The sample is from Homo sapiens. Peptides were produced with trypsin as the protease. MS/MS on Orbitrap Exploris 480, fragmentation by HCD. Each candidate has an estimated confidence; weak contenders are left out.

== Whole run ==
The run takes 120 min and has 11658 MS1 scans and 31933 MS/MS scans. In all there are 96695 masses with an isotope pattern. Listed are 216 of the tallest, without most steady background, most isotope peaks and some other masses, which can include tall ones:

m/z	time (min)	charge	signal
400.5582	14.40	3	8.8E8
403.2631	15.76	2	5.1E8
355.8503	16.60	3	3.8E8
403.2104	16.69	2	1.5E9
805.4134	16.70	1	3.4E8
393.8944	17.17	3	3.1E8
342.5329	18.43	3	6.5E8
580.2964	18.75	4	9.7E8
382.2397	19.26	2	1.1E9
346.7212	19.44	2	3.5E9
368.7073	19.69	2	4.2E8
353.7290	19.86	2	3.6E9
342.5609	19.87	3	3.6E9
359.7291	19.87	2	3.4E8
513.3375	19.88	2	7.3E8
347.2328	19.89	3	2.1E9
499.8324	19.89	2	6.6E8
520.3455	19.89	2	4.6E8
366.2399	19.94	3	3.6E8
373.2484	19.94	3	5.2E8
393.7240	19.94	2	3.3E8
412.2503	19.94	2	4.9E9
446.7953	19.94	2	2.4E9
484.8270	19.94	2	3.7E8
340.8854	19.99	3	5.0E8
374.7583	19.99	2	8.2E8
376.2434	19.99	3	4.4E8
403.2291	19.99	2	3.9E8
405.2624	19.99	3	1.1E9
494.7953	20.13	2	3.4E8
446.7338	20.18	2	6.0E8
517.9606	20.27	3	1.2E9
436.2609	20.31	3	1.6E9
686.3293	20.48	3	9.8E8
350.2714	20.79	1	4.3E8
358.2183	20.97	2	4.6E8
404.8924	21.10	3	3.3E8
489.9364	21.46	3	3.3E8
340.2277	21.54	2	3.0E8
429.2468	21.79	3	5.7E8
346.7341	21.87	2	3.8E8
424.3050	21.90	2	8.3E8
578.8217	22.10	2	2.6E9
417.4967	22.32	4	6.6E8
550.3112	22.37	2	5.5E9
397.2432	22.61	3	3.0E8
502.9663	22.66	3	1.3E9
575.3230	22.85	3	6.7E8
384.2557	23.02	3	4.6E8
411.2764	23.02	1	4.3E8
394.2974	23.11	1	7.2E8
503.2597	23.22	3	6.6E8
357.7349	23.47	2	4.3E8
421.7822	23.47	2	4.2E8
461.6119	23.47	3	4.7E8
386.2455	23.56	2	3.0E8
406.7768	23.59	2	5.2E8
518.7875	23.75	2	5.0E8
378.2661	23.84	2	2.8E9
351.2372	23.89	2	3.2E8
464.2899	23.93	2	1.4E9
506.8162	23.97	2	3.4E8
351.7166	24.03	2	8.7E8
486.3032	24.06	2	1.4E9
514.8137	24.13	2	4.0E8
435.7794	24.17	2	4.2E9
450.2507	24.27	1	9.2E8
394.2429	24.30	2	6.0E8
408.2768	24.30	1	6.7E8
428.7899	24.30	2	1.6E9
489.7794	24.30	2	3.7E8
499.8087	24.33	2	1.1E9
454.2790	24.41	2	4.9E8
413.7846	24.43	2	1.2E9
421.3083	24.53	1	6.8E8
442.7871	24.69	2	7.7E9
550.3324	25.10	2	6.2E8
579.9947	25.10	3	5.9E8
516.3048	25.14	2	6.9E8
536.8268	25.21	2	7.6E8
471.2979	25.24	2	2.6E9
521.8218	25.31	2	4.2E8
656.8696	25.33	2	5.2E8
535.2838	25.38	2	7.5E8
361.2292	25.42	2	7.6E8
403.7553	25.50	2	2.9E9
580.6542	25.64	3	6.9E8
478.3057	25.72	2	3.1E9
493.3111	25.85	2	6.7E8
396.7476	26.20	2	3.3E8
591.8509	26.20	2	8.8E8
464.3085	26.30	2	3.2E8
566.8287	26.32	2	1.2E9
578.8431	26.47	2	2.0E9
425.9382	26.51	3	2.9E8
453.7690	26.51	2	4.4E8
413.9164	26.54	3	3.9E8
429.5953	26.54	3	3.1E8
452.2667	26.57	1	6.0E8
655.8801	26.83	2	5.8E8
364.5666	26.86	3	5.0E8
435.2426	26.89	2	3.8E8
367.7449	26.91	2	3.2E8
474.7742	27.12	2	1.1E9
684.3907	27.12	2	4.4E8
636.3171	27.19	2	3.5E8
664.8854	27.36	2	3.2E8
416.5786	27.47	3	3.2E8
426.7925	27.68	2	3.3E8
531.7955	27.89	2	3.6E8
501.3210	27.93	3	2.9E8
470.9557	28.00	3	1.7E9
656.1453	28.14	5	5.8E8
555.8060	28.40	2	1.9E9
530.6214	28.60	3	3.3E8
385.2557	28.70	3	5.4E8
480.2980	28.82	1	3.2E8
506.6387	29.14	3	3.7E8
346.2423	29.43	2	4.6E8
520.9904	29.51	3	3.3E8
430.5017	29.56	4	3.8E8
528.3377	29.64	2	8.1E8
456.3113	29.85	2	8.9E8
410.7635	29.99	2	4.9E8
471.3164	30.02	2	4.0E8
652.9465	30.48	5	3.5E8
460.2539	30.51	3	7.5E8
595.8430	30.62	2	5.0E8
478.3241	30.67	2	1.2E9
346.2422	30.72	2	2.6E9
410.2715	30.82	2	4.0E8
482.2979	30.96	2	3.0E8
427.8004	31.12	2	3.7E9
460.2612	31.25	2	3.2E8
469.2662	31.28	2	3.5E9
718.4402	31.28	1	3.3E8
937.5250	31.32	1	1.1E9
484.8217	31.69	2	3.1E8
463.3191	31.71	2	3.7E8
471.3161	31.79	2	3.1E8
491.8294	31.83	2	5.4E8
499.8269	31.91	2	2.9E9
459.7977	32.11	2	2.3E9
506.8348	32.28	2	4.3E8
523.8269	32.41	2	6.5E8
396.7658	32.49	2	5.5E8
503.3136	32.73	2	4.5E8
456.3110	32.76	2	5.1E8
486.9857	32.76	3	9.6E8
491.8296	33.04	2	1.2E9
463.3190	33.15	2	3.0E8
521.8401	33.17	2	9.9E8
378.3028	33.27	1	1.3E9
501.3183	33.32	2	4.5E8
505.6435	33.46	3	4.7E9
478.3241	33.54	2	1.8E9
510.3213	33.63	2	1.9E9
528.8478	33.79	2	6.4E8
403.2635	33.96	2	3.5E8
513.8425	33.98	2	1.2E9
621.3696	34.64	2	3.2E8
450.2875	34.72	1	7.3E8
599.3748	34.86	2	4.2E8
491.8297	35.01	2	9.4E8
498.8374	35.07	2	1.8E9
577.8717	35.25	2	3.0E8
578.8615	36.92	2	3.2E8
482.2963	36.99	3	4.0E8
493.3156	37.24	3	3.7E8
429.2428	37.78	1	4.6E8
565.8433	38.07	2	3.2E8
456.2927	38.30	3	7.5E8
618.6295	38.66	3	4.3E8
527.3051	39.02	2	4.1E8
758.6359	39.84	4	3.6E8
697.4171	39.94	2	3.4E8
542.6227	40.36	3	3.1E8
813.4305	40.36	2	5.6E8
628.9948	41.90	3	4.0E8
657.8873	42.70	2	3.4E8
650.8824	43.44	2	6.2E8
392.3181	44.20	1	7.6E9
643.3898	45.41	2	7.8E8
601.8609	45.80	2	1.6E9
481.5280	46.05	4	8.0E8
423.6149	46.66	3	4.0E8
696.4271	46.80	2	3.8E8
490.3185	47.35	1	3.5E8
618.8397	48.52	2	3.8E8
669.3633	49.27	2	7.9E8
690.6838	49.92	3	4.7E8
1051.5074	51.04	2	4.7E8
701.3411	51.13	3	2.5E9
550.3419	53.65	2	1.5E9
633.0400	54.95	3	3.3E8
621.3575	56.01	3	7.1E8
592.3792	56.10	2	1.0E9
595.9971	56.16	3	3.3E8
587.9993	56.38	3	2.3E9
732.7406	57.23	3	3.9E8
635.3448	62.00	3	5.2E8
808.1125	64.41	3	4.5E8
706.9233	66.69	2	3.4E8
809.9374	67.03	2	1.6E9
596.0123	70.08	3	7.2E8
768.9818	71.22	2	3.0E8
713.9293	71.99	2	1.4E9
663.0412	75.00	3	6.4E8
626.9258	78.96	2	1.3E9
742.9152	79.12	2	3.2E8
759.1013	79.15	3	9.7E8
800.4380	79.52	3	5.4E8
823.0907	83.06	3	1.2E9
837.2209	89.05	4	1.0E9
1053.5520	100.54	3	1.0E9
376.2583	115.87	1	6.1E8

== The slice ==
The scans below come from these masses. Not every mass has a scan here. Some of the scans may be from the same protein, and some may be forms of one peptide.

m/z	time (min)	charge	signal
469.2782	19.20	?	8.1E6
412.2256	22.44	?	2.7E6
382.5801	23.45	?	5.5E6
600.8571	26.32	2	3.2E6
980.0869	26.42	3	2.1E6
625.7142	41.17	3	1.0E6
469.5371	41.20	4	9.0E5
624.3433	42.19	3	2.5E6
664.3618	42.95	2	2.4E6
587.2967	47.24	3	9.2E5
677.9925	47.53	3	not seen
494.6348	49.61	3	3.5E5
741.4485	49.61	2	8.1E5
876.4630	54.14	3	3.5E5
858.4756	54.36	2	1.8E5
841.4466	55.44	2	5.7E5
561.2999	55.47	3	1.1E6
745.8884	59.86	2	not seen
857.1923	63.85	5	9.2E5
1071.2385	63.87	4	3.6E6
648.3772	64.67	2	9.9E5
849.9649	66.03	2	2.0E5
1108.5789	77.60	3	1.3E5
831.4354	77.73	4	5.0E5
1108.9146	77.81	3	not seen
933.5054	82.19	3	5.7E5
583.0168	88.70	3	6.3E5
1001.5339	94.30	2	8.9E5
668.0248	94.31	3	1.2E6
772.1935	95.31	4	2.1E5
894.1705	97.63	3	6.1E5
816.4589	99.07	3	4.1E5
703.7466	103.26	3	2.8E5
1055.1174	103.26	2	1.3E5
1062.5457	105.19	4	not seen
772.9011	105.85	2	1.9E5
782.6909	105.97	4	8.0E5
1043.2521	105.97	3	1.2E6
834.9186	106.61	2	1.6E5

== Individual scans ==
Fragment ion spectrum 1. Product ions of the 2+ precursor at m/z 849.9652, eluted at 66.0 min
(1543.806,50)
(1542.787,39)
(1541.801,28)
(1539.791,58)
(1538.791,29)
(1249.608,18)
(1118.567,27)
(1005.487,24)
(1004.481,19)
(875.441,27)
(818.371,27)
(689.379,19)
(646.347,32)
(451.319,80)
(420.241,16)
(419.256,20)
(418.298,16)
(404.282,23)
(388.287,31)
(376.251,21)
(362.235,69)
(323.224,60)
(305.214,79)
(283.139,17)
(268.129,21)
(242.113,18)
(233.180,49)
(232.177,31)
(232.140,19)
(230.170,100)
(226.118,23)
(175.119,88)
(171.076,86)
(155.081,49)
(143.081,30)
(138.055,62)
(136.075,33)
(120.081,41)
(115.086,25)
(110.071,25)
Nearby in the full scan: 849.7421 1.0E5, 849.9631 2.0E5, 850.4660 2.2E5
Putative peptide: [+304.2071]-GPTEADELMK[+304.2071] (90%)
Source protein: Glucose-6-phosphate 1-dehydrogenase (G6PD, P11413)
Assignments: 305.214: intact tag, 362.235: b1, 451.319: y1, 689.379: b4, 875.441: b6, 1004.481: b7, 1005.487: b7 isotope

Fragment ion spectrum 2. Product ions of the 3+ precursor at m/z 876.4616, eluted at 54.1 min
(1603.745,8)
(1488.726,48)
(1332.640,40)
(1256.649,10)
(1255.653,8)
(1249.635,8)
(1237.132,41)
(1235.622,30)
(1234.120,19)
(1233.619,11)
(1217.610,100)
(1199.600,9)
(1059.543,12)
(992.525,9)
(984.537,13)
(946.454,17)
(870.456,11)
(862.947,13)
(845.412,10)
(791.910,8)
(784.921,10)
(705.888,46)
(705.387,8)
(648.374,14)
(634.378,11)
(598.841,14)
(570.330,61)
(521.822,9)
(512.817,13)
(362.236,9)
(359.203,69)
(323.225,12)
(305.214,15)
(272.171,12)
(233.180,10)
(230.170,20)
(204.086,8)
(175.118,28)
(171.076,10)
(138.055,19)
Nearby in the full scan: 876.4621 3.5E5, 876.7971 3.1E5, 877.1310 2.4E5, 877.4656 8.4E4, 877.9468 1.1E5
Putative peptide: [+304.2071]-K[+304.2071]GTEN[+0.9840]GVN[+0.9840]GTLTSNVADSPR (99%)
Source protein: Translocating chain-associated membrane protein 1 (TRAM1, Q15629)
Assignments: 175.118: y1, 272.171: y2, 305.214: intact tag, 359.203: y3, 512.817: b4(2+), 570.330: b5(2+), 598.841: b6(2+), 648.374: b7(2+), 705.888: b8(2+), 784.921: b10(2+), 845.412: y8, 870.456: precursor-H2O(3+), 946.454: y9, 992.525: b14(2+), 1059.543: y10, 1199.600: y12-H2O, 1217.610: y12, 1332.640: y13, 1488.726: y15, 1603.745: y16

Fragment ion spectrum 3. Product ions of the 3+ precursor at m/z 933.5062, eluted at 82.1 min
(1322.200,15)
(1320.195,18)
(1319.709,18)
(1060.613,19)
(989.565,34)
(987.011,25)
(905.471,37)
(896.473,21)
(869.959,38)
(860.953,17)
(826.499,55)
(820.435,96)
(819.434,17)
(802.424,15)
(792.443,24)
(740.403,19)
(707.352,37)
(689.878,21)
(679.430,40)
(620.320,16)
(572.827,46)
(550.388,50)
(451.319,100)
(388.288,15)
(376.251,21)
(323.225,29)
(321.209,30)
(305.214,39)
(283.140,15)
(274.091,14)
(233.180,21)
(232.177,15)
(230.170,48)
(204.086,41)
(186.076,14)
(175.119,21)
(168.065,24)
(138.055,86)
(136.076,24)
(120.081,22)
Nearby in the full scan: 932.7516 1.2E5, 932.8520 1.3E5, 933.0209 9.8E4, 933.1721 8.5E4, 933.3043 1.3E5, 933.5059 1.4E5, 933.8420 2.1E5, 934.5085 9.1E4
Putative peptide: [+304.2071]-YK[+304.2071]EDFSTTGTAYFEVK[+304.2071] (99%)
Source protein: Complement C5 (C5, P01031)
Assignments: 120.081: immonium F, 136.076: immonium Y, 305.214: intact tag, 451.319: y1, 550.388: y2, 572.827: b4(2+), 679.430: y3, 689.878: b6(2+), 740.403: b7(2+), 819.434: b9(2+), 826.499: y4, 860.953: b10-H2O(2+), 869.959: b10(2+), 896.473: b11-H2O(2+), 905.471: b11(2+), 987.011: b12(2+), 989.565: y5, 1319.709: y9

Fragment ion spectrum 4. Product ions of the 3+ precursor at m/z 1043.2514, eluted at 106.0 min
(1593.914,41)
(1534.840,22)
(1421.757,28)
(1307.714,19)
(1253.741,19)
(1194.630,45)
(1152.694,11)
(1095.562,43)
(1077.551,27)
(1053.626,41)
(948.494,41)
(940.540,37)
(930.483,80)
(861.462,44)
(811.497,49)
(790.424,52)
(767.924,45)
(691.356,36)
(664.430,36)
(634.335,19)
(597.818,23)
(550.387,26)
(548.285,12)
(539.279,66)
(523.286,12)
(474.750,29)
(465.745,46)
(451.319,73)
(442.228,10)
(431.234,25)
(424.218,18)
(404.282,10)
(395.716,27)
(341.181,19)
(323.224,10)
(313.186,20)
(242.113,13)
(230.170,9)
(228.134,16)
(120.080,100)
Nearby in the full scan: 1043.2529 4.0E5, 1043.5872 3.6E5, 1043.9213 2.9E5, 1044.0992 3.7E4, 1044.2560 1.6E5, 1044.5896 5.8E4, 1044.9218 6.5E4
Putative peptide: [+304.2071]-VDDGVASFVLNLPSGVTVLEFNVK[+304.2071] (99%)
Source protein: Complement C5 (C5, P01031)
Assignments: 120.080: immonium F, 228.134: internal LN, 242.113: internal PSG, 341.181: internal PSGV, 404.282: b1, 442.228: internal PSGVT, 451.319: y1, 550.387: y2, 634.335: b3, 664.430: y3, 691.356: b4, 790.424: b5, 811.497: y4, 861.462: b6, 930.483: b7-H2O, 940.540: y5, 948.494: b7, 1053.626: y6, 1077.551: b8-H2O, 1095.562: b8, 1152.694: y7, 1194.630: b9, 1253.741: y8, 1307.714: b10, 1421.757: b11, 1534.840: b12, 1593.914: y12

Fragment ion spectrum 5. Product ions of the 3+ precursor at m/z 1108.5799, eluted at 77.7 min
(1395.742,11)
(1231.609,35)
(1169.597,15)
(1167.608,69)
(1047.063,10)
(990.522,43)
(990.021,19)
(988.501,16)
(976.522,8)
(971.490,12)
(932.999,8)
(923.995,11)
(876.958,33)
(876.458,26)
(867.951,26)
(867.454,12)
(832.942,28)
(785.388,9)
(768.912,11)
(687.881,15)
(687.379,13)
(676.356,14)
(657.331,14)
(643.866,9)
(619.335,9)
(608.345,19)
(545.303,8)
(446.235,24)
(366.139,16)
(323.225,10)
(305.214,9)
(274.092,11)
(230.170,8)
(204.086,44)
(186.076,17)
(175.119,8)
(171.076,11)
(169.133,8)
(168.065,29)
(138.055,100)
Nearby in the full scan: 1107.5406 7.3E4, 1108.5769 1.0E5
Putative peptide: [+304.2071]-EK[+304.2071]FSDASYQSINIPVTQNM[+15.9949]VPSSR picked at isotope +1 (55%); or [+304.2071]-EK[+304.2071]FSDASYQSINIP[+15.9949]VTQNMVPSSR picked at isotope +1 (45%)
Positional isomers that this scan does not fully resolve.
Source protein: Complement C5 (C5, P01031)
Assignments (top candidate): 175.119: y1, 305.214: intact tag, 446.235: y4, 545.303: y5, 608.345: b5(2+), 643.866: b6(2+), 687.379: b7(2+), 687.881: b7(2+) isotope, 768.912: b8(2+), 832.942: b9(2+), 867.454: b10-H2O(2+), 867.951: b10-NH3(2+), 876.458: b10(2+), 876.958: b10(2+) isotope, 923.995: b11-H2O(2+), 932.999: b11(2+), 971.490: y9-CH4SO, 990.021: b12(2+), 990.522: b12(2+) isotope, 1167.608: y11-CH4SO, 1231.609: y11

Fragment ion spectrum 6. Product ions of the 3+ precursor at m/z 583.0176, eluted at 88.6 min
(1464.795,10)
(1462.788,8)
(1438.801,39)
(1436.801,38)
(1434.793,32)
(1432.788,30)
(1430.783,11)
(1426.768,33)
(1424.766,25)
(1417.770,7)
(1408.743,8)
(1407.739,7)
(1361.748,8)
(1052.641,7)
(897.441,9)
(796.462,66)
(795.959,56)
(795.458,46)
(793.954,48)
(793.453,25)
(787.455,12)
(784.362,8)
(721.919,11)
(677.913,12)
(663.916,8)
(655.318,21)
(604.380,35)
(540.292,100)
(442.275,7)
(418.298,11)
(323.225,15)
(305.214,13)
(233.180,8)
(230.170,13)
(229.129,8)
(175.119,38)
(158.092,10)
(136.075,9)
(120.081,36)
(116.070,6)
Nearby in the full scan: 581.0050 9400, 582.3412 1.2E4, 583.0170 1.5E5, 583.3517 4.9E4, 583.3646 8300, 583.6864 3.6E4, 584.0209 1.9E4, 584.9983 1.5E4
Putative peptide: [+304.2071]-LK[+304.2071]LEDFFAR (99%)
Source protein: Glucose-6-phosphate 1-dehydrogenase (G6PD, P11413)
Assignments: 120.081: immonium F, 158.092: y1-NH3, 175.119: y1, 229.129: y2-NH3, 305.214: intact tag, 418.298: b1, 540.292: y4, 604.380: b5(2+), 655.318: y5, 677.913: b6(2+), 784.362: y6, 897.441: y7

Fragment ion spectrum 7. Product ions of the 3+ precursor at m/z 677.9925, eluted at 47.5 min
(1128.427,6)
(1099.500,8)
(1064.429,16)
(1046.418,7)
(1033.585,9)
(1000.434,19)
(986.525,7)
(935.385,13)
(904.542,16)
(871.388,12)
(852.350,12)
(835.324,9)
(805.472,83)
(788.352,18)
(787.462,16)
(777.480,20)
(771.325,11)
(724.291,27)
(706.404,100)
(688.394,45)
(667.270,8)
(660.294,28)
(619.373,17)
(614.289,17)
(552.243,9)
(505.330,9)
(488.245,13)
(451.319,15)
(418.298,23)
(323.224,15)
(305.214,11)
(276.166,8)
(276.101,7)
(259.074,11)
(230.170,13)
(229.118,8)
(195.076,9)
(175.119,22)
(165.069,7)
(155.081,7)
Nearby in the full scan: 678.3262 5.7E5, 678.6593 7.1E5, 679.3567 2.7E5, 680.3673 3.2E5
Putative peptide: [+304.2071]-ISGGSVVEM[+15.9949]QGDEM[+15.9949]TR (99%)
Source protein: Isocitrate dehydrogenase [NADP] cytoplasmic (IDH1, O75874)
Assignments: 175.119: y1, 229.118: internal VE, 276.101: internal M[+15.9949]Q, 276.166: y2, 305.214: intact tag, 418.298: b1, 488.245: y4-CH4SO, 505.330: b2, 552.243: y4, 619.373: b4, 660.294: y6-CH4SO, 667.270: y5, 688.394: b5-H2O, 706.404: b5, 724.291: y6, 777.480: a6, 787.462: b6-H2O, 788.352: y7-CH4SO, 805.472: b6, 835.324: y7-NH3, 852.350: y7, 904.542: b7, 935.385: y8-CH4SO, 1033.585: b8, 1064.429: y9-CH4SO, 1128.427: y9

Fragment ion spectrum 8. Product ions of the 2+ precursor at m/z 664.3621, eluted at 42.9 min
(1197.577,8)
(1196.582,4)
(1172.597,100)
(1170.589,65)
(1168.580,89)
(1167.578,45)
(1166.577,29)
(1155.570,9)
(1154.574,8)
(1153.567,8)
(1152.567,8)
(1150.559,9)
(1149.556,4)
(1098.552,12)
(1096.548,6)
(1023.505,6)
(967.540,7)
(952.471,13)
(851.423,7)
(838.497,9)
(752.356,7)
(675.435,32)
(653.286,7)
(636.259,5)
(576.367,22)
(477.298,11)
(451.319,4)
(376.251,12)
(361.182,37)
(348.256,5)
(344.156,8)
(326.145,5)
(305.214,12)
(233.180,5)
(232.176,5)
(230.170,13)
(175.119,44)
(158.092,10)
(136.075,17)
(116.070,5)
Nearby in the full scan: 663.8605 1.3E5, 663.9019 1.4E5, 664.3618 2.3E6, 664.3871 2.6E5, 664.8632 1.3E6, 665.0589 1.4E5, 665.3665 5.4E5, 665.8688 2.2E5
Putative peptide: [+304.2071]-ATVVYQ[+0.9840]GER (99%)
Source protein: Beta-2-glycoprotein 1 (APOH, P02749)
Assignments: 136.075: immonium Y, 158.092: y1-NH3, 175.119: y1, 305.214: intact tag, 344.156: y3-NH3, 348.256: a1, 361.182: y3, 376.251: b1, 477.298: b2, 576.367: b3, 636.259: y5-NH3, 653.286: y5, 675.435: b4, 752.356: y6, 838.497: b5, 851.423: y7, 952.471: y8, 967.540: b6

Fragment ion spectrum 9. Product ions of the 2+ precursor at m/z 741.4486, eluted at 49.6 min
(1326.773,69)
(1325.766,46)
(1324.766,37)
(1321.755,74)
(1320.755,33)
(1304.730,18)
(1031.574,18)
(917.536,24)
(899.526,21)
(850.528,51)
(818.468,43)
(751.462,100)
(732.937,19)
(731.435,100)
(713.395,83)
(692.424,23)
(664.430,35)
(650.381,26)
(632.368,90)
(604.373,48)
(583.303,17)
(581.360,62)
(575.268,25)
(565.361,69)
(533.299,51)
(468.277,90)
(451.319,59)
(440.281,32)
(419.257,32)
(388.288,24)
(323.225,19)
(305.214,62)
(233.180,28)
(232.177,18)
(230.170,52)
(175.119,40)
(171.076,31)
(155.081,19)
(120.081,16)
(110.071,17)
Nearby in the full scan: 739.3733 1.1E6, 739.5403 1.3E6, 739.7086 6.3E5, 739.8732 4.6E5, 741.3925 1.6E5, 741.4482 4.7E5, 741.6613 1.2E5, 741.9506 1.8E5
Putative peptide: [+304.2071]-NNVVSVNK[+304.2071] (99%)
Source protein: Transforming growth factor-beta-induced protein ig-h3 (TGFBI, Q15582)
Assignments: 305.214: intact tag, 419.257: b1, 451.319: y1, 533.299: b2, 565.361: y2, 604.373: a3, 632.368: b3, 664.430: y3, 731.435: b4, 732.937: precursor-NH3(2+), 751.462: y4, 818.468: b5, 850.528: y5, 899.526: b6-H2O, 917.536: b6, 1031.574: b7

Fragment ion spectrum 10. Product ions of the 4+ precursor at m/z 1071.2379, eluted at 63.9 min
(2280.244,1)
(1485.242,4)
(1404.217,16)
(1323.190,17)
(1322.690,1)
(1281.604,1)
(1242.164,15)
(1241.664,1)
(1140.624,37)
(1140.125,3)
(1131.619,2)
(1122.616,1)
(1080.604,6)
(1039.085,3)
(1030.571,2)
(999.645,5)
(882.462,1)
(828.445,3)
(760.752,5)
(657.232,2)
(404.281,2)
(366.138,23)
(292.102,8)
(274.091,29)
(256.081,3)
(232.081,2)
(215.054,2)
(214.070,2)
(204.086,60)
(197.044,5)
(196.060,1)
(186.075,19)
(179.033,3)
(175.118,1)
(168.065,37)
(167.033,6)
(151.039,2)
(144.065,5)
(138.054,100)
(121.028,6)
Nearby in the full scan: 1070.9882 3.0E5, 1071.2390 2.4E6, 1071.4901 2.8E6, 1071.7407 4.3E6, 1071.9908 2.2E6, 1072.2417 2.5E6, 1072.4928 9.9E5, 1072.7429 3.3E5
Putative peptide: [+304.2071]-VYK[+304.2071]PSAGN[+2204.7724]NSLYR (90%)
Source protein: Beta-2-glycoprotein 1 (APOH, P02749)
Assignments: 138.054: ox HexNAc fragment, 144.065: ox HexNAc fragment, 168.065: ox HexNAc-2H2O, 175.118: y1, 186.075: ox HexNAc-H2O, 204.086: ox HexNAc, 274.091: ox NeuAc-H2O, 292.102: ox NeuAc, 366.138: ox HexHexNAc, 404.281: b1, 657.232: ox HexHexNAcNeuAc, 760.752: Y1(3+), 828.445: y12-H2O(2+), 882.462: Y3(3+), 999.645: b3, 1039.085: Y0(2+), 1140.624: Y1(2+), 1242.164: Y2(2+), 1323.190: Y3(2+), 1404.217: Y4(2+), 1485.242: Y5(2+), 2280.244: Y1

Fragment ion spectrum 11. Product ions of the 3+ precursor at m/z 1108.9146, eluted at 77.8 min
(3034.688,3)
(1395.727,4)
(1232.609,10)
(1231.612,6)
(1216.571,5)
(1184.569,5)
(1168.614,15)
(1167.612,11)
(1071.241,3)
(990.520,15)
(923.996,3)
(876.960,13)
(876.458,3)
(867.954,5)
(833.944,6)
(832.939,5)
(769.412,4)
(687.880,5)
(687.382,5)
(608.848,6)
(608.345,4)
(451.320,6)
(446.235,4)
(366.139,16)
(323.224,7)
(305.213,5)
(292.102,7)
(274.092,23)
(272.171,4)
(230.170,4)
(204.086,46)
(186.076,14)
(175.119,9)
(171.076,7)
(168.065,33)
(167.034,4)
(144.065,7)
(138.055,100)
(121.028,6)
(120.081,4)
Putative peptide: [+304.2071]-EK[+304.2071]FSDASYQSINIPVTQNM[+15.9949]VPSSR picked at isotope +2 (70%); or [+304.2071]-EK[+304.2071]FSDASYQSINIP[+15.9949]VTQNMVPSSR picked at isotope +2 (10%); or [+304.2071]-EK[+304.2071]FSDASYQSIN[+0.9840]IPVTQNM[+15.9949]VPSSR picked at isotope +1 (5%)
Source protein: Complement C5 (C5, P01031)
Assignments (top candidate): 120.081: immonium F, 175.119: y1, 305.213: intact tag, 446.235: y4, 608.345: b5(2+), 608.848: b5(2+) isotope, 687.382: b7(2+), 687.880: b7(2+) isotope, 832.939: b9(2+), 876.458: b10(2+), 876.960: b10(2+) isotope, 923.996: b11-H2O(2+), 1167.612: y11-CH4SO, 1168.614: y11-CH4SO isotope, 1231.612: y11, 1232.609: y11 isotope

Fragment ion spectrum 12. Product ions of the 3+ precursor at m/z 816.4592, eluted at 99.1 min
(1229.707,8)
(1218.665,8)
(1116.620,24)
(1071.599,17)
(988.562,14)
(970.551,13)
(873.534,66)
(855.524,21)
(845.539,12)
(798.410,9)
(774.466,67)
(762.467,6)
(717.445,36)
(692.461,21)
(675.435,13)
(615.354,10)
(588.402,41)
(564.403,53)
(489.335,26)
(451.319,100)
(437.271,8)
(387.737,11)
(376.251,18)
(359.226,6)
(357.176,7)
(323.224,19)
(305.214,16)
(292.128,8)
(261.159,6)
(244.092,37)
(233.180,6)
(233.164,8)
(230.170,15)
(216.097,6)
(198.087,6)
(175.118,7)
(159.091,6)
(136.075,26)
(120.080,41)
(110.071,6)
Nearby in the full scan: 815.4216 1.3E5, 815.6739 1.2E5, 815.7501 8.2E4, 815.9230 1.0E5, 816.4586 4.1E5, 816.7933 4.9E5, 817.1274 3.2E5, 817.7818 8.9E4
Putative peptide: [+304.2071]-ALVEGVDQLFTDYQIK[+304.2071] (99%)
Source protein: Complement C5 (C5, P01031)
Assignments: 120.080: immonium F, 136.075: immonium Y, 216.097: internal DQ-CO, 233.164: internal LF-CO, 244.092: internal DQ, 261.159: internal LF, 292.128: internal YQ, 305.214: intact tag, 357.176: internal DQL, 376.251: b1, 451.319: y1, 489.335: b2, 564.403: y2, 588.402: b3, 675.435: y3-NH3, 692.461: y3, 717.445: b4, 774.466: b5, 845.539: a6, 855.524: y4, 873.534: b6, 970.551: y5, 988.562: b7, 1071.599: y6, 1116.620: b8, 1218.665: y7, 1229.707: b9

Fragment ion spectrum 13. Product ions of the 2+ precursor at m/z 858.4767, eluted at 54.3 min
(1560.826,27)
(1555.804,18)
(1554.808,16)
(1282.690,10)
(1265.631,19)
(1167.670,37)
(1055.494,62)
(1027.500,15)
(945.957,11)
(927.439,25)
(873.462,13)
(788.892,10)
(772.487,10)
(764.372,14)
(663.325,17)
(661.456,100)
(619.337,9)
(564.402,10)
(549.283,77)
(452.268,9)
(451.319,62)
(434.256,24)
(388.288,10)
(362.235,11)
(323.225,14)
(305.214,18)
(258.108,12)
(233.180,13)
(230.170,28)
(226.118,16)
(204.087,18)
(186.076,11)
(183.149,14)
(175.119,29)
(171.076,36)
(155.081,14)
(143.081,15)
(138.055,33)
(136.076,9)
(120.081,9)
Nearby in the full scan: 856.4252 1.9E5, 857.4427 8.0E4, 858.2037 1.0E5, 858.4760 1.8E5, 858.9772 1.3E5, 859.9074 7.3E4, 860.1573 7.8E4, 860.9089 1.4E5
Putative peptide: [+304.2071]-EN[+0.9840]SQYQPIK[+304.2071] (99%)
Source protein: Complement C5 (C5, P01031)
Assignments: 136.076: immonium Y, 226.118: internal QP, 305.214: intact tag, 434.256: b1, 451.319: y1, 549.283: b2, 564.402: y2, 661.456: y3, 764.372: b4, 772.487: y4-NH3, 927.439: b5, 1027.500: a6, 1055.494: b6, 1167.670: y7, 1265.631: b8, 1282.690: y8

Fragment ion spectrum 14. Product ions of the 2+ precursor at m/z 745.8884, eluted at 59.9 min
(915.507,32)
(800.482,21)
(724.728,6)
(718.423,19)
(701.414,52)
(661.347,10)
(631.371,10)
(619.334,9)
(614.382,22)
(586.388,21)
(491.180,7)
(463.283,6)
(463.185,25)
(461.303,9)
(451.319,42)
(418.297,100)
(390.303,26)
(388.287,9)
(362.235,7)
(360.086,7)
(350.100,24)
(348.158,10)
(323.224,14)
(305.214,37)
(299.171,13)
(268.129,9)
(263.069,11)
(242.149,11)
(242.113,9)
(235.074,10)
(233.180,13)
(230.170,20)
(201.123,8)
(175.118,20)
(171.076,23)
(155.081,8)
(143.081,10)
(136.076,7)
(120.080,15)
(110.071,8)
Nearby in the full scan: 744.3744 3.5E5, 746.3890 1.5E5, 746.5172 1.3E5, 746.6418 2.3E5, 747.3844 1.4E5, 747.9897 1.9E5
Putative peptide: LSM[+15.9949]DIDVSYK[+304.2071] (99%)
Source protein: Complement C5 (C5, P01031)
Assignments: 136.076: immonium Y, 201.123: b2, 305.214: intact tag, 348.158: b3, 350.100: internal SM[+15.9949]D, 451.319: y1, 463.185: b4, 491.180: internal M[+15.9949]DID, 614.382: y2, 701.414: y3, 800.482: y4, 915.507: y5

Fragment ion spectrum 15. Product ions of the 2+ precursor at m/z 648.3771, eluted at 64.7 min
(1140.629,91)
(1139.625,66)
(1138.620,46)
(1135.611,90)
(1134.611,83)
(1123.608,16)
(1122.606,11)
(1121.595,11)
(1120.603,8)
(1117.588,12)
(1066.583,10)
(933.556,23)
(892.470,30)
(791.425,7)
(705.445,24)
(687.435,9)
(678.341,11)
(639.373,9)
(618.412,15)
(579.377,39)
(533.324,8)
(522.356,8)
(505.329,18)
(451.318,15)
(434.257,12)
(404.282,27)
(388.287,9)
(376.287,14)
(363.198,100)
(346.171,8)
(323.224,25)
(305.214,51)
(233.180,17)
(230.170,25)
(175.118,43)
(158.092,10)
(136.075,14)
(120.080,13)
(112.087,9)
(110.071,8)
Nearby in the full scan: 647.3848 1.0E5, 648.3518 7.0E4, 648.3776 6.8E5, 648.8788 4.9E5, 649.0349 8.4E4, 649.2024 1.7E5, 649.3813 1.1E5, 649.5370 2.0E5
Putative peptide: no reliable match

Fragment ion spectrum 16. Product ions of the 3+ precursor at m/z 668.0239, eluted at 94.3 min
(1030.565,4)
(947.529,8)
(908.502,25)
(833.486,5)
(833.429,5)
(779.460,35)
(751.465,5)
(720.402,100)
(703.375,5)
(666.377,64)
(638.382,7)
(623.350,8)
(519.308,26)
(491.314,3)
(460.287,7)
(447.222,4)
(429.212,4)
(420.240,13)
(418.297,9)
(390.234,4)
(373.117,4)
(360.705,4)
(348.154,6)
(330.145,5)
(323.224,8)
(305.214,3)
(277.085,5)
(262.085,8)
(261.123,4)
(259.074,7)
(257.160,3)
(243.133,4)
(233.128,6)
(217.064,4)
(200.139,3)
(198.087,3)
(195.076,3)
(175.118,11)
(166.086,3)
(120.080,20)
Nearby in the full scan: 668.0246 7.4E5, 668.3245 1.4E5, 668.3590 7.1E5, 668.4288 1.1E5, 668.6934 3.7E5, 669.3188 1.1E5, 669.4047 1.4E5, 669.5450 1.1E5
Putative peptide: [+304.2071]-DVFLEM[+15.9949]NIPYSVVR (99%)
Source protein: Complement C5 (C5, P01031)
Assignments: 120.080: immonium F, 175.118: y1, 233.128: internal PY-CO, 243.133: internal LE, 257.160: y2-NH3, 259.074: internal EM[+15.9949]-H2O, 261.123: internal PY, 262.085: internal M[+15.9949]N, 277.085: internal EM[+15.9949], 305.214: intact tag, 330.145: internal PYS-H2O, 348.154: internal PYS, 360.705: y6(2+), 420.240: b1, 447.222: internal PYSV, 460.287: y4, 491.314: a2, 519.308: b2, 623.350: y5, 638.382: a3, 666.377: b3, 703.375: y6-NH3, 720.402: y6, 751.465: a4, 779.460: b4, 833.486: y7, 908.502: b5, 947.529: y8, 1030.565: y9-CH4SO

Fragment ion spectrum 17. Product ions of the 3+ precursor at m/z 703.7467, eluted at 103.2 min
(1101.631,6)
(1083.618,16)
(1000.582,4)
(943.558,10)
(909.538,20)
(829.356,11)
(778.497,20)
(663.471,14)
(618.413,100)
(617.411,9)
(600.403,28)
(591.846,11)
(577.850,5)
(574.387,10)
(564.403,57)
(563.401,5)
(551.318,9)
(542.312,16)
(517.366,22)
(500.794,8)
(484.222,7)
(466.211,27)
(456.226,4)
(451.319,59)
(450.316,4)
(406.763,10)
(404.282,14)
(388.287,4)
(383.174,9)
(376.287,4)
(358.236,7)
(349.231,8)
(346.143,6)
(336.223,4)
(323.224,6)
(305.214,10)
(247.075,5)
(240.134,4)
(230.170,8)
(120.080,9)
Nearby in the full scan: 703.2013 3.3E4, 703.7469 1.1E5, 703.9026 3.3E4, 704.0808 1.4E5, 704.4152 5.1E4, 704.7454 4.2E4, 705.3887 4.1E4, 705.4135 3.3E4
Putative peptide: [+304.2071]-VLTPPMGTVMDVLK[+304.2071] (99%)
Source protein: Transforming growth factor-beta-induced protein ig-h3 (TGFBI, Q15582)
Assignments: 247.075: internal MD, 305.214: intact tag, 346.143: internal VMD, 376.287: a1, 383.174: internal PPMG, 404.282: b1, 451.319: y1, 484.222: internal PPMGT, 517.366: b2, 564.403: y2, 600.403: b3-H2O, 618.413: b3, 663.471: y3, 778.497: y4, 909.538: y5, 943.558: b6, 1000.582: b7, 1083.618: b8-H2O, 1101.631: b8

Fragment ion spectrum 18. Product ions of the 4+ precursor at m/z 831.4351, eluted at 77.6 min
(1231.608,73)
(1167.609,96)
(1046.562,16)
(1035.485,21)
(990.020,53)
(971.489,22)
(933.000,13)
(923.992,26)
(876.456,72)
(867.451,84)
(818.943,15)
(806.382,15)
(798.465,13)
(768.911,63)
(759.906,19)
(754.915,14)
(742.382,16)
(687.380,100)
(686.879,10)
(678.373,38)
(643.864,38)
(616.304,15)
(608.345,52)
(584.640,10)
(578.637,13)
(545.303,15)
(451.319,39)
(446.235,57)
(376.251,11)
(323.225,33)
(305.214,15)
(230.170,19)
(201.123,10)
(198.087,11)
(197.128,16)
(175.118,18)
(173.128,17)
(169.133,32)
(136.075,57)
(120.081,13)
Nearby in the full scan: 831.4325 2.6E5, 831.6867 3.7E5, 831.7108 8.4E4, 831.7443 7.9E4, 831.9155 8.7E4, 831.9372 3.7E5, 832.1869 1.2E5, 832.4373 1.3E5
Putative peptide: [+304.2071]-EK[+304.2071]FSDASYQSINIPVTQNM[+15.9949]VPSSR (98%)
Source protein: Complement C5 (C5, P01031)
Assignments: 120.081: immonium F, 136.075: immonium Y, 169.133: internal PV-CO, 173.128: internal SI-CO, 175.118: y1, 197.128: internal PV, 201.123: internal SI, 305.214: intact tag, 446.235: y4, 545.303: y5, 608.345: b5(2+), 616.304: y11(2+), 643.864: b6(2+), 678.373: b7-H2O(2+), 687.380: b7(2+), 742.382: y7-CH4SO, 759.906: b8-H2O(2+), 768.911: b8(2+), 806.382: y7, 867.451: b10-H2O(2+), 876.456: b10(2+), 923.992: b11-H2O(2+), 933.000: b11(2+), 971.489: y9-CH4SO, 990.020: b12(2+), 1035.485: y9, 1046.562: b13(2+), 1167.609: y11-CH4SO, 1231.608: y11

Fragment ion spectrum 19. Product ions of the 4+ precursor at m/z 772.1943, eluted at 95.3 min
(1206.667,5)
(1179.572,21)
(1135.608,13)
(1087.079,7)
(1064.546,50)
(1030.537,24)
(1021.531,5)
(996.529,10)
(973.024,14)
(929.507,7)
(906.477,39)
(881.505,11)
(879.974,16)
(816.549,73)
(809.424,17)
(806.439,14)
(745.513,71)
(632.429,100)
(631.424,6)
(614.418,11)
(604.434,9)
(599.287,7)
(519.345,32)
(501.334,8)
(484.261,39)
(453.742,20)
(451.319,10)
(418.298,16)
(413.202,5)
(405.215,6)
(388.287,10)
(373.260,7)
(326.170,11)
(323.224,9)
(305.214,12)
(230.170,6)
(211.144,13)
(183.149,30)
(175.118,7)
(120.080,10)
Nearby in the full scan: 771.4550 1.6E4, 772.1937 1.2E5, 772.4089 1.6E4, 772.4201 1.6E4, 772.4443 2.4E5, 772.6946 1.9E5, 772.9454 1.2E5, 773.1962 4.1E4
Putative peptide: [+304.2071]-LTLLAPLN[+0.9840]SVFK[+304.2071]DGTPPIDAHTR (98%)
Source protein: Transforming growth factor-beta-induced protein ig-h3 (TGFBI, Q15582)
Assignments: 120.080: immonium F, 175.118: y1, 183.149: internal PL-CO, 211.144: internal PL, 305.214: intact tag, 326.170: internal PLN[+0.9840], 405.215: y7(2+), 413.202: internal PLN[+0.9840]S, 418.298: b1, 453.742: y8(2+), 484.261: y4, 501.334: b2-H2O, 519.345: b2, 599.287: y5, 604.434: a3, 614.418: b3-H2O, 632.429: b3, 745.513: b4, 806.439: y12(2+), 809.424: y7, 816.549: b5, 879.974: y13(2+), 906.477: y8, 929.507: y14(2+), 973.024: y15(2+), 1021.531: y16-H2O(2+), 1030.537: y16(2+), 1064.546: y10, 1087.079: y17(2+), 1135.608: y18(2+), 1179.572: y11

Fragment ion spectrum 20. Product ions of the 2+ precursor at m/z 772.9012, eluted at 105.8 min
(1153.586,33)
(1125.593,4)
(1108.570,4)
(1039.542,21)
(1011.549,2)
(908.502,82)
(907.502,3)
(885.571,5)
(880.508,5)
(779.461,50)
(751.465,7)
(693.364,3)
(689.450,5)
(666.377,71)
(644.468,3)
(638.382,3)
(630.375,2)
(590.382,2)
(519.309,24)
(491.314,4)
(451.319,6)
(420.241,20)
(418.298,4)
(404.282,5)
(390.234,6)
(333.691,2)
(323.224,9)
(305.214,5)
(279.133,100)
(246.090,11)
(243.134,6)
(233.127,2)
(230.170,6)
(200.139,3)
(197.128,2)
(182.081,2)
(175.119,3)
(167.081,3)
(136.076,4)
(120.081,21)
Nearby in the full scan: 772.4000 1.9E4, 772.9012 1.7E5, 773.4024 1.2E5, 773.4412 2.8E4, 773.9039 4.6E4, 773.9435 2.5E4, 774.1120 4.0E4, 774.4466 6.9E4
Against scan 16, this peptide measures about 457.26 Da lighter. Recurring here: scan 16's b1, b2, b3, b4 and b5.
Putative peptide: [+304.2071]-DVFLEMNIPY (99%)
Source protein: Complement C5 (C5, P01031)
Assignments: 120.081: immonium F, 136.076: immonium Y, 182.081: y1, 243.134: internal LE, 246.090: internal MN, 279.133: y2, 305.214: intact tag, 420.241: b1, 491.314: a2, 519.309: b2, 638.382: a3, 666.377: b3, 751.465: a4, 779.461: b4, 880.508: a5, 908.502: b5, 1011.549: a6, 1039.542: b6, 1125.593: a7, 1153.586: b7

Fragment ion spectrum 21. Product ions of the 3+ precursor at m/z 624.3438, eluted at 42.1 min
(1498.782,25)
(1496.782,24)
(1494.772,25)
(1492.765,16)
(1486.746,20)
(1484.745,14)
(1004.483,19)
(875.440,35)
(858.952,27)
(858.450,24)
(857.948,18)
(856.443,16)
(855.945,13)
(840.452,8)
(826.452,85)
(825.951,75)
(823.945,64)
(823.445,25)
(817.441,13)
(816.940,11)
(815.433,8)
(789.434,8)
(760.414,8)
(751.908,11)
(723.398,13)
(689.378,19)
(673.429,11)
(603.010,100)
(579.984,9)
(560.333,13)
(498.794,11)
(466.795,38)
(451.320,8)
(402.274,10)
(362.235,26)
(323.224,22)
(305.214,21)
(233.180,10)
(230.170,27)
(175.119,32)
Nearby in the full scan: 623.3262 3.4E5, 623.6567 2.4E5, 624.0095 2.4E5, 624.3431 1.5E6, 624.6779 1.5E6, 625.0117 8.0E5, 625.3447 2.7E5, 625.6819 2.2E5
Against scan 1, the neutral mass is about 172.09 Da heavier. Shared peaks include scan 1's b1, b4, b6 and b7.
Putative peptide: [+304.2071]-GPTEADELM[+15.9949]K[+304.2071]R (99%)
Source protein: Glucose-6-phosphate 1-dehydrogenase (G6PD, P11413)
Assignments: 175.119: y1, 305.214: intact tag, 362.235: b1, 466.795: y5-CH4SO(2+), 498.794: y5(2+), 560.333: b3, 603.010: precursor-CH4SO(3+), 689.378: b4, 760.414: b5, 875.440: b6, 1004.483: b7, 1492.765: y10-NH3

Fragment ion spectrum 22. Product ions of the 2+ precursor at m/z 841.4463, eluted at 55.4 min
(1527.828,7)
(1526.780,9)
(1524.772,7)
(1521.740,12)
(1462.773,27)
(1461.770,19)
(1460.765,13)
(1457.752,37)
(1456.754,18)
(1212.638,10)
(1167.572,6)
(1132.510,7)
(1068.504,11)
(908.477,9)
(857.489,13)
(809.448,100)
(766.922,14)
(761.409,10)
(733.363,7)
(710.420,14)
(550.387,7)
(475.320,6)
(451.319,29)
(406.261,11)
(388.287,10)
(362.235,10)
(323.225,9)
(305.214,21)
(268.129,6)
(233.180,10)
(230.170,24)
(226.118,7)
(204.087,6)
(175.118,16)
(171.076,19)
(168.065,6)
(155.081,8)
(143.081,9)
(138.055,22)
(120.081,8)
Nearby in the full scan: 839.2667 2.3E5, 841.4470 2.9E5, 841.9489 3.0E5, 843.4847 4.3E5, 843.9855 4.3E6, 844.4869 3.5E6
Putative peptide: [+304.2071]-TSGM[+15.9949]QFC[+57.0215]VK[+304.2071] (90%)
Source protein: Complement C5 (C5, P01031)
Assignments: 120.081: immonium F, 305.214: intact tag, 406.261: b1, 451.319: y1, 550.387: y2, 710.420: y3, 761.409: b5-CH4SO, 809.448: precursor-CH4SO(2+), 857.489: y4, 908.477: b6-CH4SO, 1068.504: b7-CH4SO, 1132.510: b7, 1167.572: b8-CH4SO, 1212.638: y8-CH4SO

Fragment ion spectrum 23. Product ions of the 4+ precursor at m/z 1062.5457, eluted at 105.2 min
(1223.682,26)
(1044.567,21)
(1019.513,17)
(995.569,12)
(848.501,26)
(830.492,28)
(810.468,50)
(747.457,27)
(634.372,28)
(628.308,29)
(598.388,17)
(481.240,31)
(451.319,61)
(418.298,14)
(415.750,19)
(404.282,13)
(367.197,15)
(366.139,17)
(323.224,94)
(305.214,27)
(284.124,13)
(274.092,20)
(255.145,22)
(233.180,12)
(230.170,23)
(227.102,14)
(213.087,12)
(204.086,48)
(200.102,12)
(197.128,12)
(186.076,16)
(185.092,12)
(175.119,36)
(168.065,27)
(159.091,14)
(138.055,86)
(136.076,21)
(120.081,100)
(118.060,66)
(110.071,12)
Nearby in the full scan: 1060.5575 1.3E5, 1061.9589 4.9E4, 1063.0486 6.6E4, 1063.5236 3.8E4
Putative peptide: [+304.2071]-ETVLTFIDPEGSEVDM[+15.9949]VEEIDHIGIISFPDFK[+304.2071] picked at isotope +1 (65%); or [+304.2071]-ETVLTFIDP[+15.9949]EGSEVDMVEEIDHIGIISFPDFK[+304.2071] picked at isotope +1 (25%)
Positional isomers that this scan does not fully resolve.
Source protein: Complement C5 (C5, P01031)
Assignments (top candidate): 110.071: immonium H, 120.081: immonium F, 284.124: internal PEG, 305.214: intact tag, 451.319: y1, 598.388: y2, 634.372: b3, 747.457: b4, 810.468: y4, 830.492: b5-H2O, 848.501: b5, 995.569: b6, 1044.567: y6, 1223.682: b8

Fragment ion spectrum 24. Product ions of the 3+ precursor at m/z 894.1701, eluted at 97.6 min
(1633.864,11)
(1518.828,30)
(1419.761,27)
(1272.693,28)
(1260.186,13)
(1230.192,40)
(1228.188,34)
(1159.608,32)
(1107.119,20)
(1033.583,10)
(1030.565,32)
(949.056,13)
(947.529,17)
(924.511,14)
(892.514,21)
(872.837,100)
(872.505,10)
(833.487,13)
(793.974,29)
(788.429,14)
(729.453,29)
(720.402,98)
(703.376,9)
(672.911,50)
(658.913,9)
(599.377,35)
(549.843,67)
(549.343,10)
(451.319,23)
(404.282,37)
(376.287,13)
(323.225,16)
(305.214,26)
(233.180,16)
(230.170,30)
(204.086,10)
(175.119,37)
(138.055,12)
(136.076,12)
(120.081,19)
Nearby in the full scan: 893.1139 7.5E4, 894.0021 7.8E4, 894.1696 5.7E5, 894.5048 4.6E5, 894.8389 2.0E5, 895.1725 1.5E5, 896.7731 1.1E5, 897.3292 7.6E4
Relative to scan 16, the neutral mass is about 678.44 Da heavier. The peaks in common include scan 16's y1, y6, y7 and y8.
Putative peptide: [+304.2071]-VFK[+304.2071]DVFLEM[+15.9949]NIPYSVVR (99%)
Source protein: Complement C5 (C5, P01031)
Assignments: 120.081: immonium F, 136.076: immonium Y, 175.119: y1, 305.214: intact tag, 376.287: a1, 404.282: b1, 549.843: b4(2+), 599.377: b5(2+), 672.911: b6(2+), 703.376: y6-NH3, 720.402: y6, 729.453: b7(2+), 793.974: b8(2+), 833.487: y7, 872.837: precursor-CH4SO(3+), 924.511: b10(2+), 947.529: y8, 1030.565: y9-CH4SO, 1159.608: y10-CH4SO, 1272.693: y11-CH4SO, 1419.761: y12-CH4SO, 1518.828: y13-CH4SO, 1633.864: y14-CH4SO

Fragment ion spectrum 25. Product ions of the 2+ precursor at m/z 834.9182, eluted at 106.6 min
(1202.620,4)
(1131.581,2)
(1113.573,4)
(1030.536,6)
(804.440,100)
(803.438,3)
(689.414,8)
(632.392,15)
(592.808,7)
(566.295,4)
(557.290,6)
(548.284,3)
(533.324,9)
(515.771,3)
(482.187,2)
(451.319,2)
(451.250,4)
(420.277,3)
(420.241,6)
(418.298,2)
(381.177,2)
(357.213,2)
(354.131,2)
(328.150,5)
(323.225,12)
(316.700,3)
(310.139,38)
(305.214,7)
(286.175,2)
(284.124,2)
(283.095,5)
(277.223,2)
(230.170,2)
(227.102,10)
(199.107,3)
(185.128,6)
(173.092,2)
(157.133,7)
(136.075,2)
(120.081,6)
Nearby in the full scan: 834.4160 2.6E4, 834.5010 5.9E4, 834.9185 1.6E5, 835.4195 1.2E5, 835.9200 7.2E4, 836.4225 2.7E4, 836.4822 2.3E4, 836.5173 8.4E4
Putative peptide: [+304.2071]-DIVGDPETALALC[+47.9847] (80%); or other (20%)
Source protein: Isoform 2C2A of Collagen alpha-2(VI) chain (COL6A2, P12110-2), if the peptide is right
Assignments: 157.133: internal AL-CO, 173.092: internal TA, 185.128: internal AL, 199.107: internal PE-CO, 227.102: internal PE, 283.095: y2, 286.175: internal TAL, 305.214: intact tag, 310.139: internal PET-H2O, 328.150: internal PET, 354.131: y3, 357.213: internal TALA, 420.241: b1, 533.324: b2, 632.392: b3, 689.414: b4, 804.440: b5, 1030.536: b7, 1113.573: b8-H2O, 1131.581: b8, 1202.620: b9

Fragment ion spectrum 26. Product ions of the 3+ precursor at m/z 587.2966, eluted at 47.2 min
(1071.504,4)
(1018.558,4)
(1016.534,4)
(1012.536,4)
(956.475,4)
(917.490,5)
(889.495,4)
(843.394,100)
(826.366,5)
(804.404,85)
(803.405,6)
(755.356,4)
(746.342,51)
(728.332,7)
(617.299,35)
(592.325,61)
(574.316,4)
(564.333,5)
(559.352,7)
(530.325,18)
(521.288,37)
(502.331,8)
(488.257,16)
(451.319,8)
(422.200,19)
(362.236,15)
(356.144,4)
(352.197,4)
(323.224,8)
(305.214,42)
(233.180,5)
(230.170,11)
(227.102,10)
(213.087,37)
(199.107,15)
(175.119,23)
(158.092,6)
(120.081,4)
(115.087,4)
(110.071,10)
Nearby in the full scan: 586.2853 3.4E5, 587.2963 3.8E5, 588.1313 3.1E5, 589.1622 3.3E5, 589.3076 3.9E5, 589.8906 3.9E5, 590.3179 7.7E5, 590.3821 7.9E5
Putative peptide: [+304.2071]-TDAPDLPEENQAR (99%)
Source protein: Complement C5 (C5, P01031)
Assignments: 158.092: y1-NH3, 175.119: y1, 199.107: internal PE-CO, 213.087: internal PD, 227.102: internal PE, 305.214: intact tag, 356.144: internal PEE, 422.200: y7(2+), 488.257: y4, 521.288: b2, 564.333: a3, 574.316: b3-H2O, 592.325: b3, 617.299: y5, 728.332: y6-H2O, 746.342: y6, 804.404: b5, 826.366: y7-NH3, 843.394: y7, 889.495: a6, 917.490: b6, 956.475: y8, 1071.504: y9

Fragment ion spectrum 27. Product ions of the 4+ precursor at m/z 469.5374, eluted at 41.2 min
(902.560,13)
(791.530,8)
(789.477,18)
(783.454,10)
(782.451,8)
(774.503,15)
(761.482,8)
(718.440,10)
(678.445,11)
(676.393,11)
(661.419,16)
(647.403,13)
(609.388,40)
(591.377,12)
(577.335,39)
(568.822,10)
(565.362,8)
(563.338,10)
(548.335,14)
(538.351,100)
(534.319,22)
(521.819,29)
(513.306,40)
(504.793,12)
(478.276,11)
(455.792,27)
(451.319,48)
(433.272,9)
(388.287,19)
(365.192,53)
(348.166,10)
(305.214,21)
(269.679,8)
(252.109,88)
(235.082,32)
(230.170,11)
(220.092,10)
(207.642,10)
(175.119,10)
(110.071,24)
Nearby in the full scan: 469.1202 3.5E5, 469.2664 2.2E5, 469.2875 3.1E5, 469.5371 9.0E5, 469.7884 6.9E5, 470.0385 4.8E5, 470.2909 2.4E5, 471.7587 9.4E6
Putative peptide: NHIIK[+304.2071]DQLASK[+304.2071] (99%)
Source protein: Transforming growth factor-beta-induced protein ig-h3 (TGFBI, Q15582)
Assignments: 110.071: immonium H, 235.082: b2-NH3, 252.109: b2, 269.679: y2(2+), 305.214: intact tag, 348.166: b3-NH3, 365.192: b3, 451.319: y1, 455.792: b5(2+), 478.276: b4, 504.793: b6-NH3(2+), 513.306: b6(2+), 538.351: y2, 548.335: internal K[+304.2071]D, 568.822: b7-NH3(2+), 577.335: b7(2+), 591.377: y3-H2O, 609.388: y3, 661.419: internal IK[+304.2071]D, 676.393: internal K[+304.2071]DQ, 774.503: internal IIK[+304.2071]D, 789.477: internal IK[+304.2071]DQ

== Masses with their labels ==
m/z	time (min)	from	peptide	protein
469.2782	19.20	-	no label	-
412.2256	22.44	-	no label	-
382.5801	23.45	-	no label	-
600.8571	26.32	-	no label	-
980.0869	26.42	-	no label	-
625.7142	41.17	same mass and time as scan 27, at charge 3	NHIIK[+304.2071]DQLASK[+304.2071]	TGFBI
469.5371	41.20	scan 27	NHIIK[+304.2071]DQLASK[+304.2071]	TGFBI
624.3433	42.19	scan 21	[+304.2071]-GPTEADELM[+15.9949]K[+304.2071]R	G6PD
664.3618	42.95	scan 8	[+304.2071]-ATVVYQ[+0.9840]GER	APOH
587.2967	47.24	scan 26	[+304.2071]-TDAPDLPEENQAR	C5
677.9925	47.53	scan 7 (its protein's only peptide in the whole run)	[+304.2071]-ISGGSVVEM[+15.9949]QGDEM[+15.9949]TR	IDH1 (rests on one peptide)
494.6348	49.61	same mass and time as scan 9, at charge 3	[+304.2071]-NNVVSVNK[+304.2071]	TGFBI
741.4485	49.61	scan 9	[+304.2071]-NNVVSVNK[+304.2071]	TGFBI
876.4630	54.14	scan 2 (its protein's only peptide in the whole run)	[+304.2071]-K[+304.2071]GTEN[+0.9840]GVN[+0.9840]GTLTSNVADSPR	TRAM1 (rests on one peptide)
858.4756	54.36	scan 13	[+304.2071]-EN[+0.9840]SQYQPIK[+304.2071]	C5
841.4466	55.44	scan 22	[+304.2071]-TSGM[+15.9949]QFC[+57.0215]VK[+304.2071]	C5
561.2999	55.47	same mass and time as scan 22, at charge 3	[+304.2071]-TSGM[+15.9949]QFC[+57.0215]VK[+304.2071]	C5
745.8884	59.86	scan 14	LSM[+15.9949]DIDVSYK[+304.2071]	C5
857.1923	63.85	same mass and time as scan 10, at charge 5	[+304.2071]-VYK[+304.2071]PSAGN[+2204.7724]NSLYR	APOH
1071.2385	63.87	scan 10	[+304.2071]-VYK[+304.2071]PSAGN[+2204.7724]NSLYR	APOH
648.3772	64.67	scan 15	no label	-
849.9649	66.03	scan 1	[+304.2071]-GPTEADELMK[+304.2071]	G6PD
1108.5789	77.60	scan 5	[+304.2071]-EK[+304.2071]FSDASYQSINIPVTQNM[+15.9949]VPSSR picked at isotope +1 (site uncertain)	C5
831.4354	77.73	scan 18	[+304.2071]-EK[+304.2071]FSDASYQSINIPVTQNM[+15.9949]VPSSR	C5
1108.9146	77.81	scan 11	[+304.2071]-EK[+304.2071]FSDASYQSINIPVTQNM[+15.9949]VPSSR picked at isotope +2 (modification uncertain)	C5
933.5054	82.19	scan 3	[+304.2071]-YK[+304.2071]EDFSTTGTAYFEVK[+304.2071]	C5
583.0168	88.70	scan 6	[+304.2071]-LK[+304.2071]LEDFFAR	G6PD
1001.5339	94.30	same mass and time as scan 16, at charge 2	[+304.2071]-DVFLEM[+15.9949]NIPYSVVR	C5
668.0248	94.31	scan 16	[+304.2071]-DVFLEM[+15.9949]NIPYSVVR	C5
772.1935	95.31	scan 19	[+304.2071]-LTLLAPLN[+0.9840]SVFK[+304.2071]DGTPPIDAHTR	TGFBI
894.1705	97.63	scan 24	[+304.2071]-VFK[+304.2071]DVFLEM[+15.9949]NIPYSVVR	C5
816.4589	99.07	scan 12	[+304.2071]-ALVEGVDQLFTDYQIK[+304.2071]	C5
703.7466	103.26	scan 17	[+304.2071]-VLTPPMGTVMDVLK[+304.2071]	TGFBI
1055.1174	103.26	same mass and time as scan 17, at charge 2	[+304.2071]-VLTPPMGTVMDVLK[+304.2071]	TGFBI
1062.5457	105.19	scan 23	[+304.2071]-ETVLTFIDPEGSEVDM[+15.9949]VEEIDHIGIISFPDFK[+304.2071] picked at isotope +1 (site uncertain)	C5
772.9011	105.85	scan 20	[+304.2071]-DVFLEMNIPY	C5
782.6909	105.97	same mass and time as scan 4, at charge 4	[+304.2071]-VDDGVASFVLNLPSGVTVLEFNVK[+304.2071]	C5
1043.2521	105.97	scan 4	[+304.2071]-VDDGVASFVLNLPSGVTVLEFNVK[+304.2071]	C5
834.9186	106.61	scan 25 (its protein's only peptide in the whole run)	[+304.2071]-DIVGDPETALALC[+47.9847] (uncertain)	COL6A2, if the peptide is right (rests on one peptide)

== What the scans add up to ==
- Scans 1, 6 and 21: 3 peptides of Glucose-6-phosphate 1-dehydrogenase (G6PD, P11413). These scans cover residues 96-104 and 488-498 of its 515 residues.
- Scans 3, 4, 5, 11, 12, 13, 14, 16, 18, 20, 22, 23, 24 and 26: 12 peptides of Complement C5 (C5, P01031). These scans cover residues 158-189, 205-220, 413-449, 516-539, 819-835, 850-858, 1120-1128, 1309-1318 and 1441-1456 of its 1676 residues.
- Scans 8 and 10: 2 peptides of Beta-2-glycoprotein 1 (APOH, P02749). These scans cover residues 155-167 and 271-279 of its 345 residues.
- Scans 9, 17, 19 and 27: 4 peptides of Transforming growth factor-beta-induced protein ig-h3 (TGFBI, Q15582). These scans cover residues 410-432, 437-447, 497-510 and 603-610 of its 683 residues.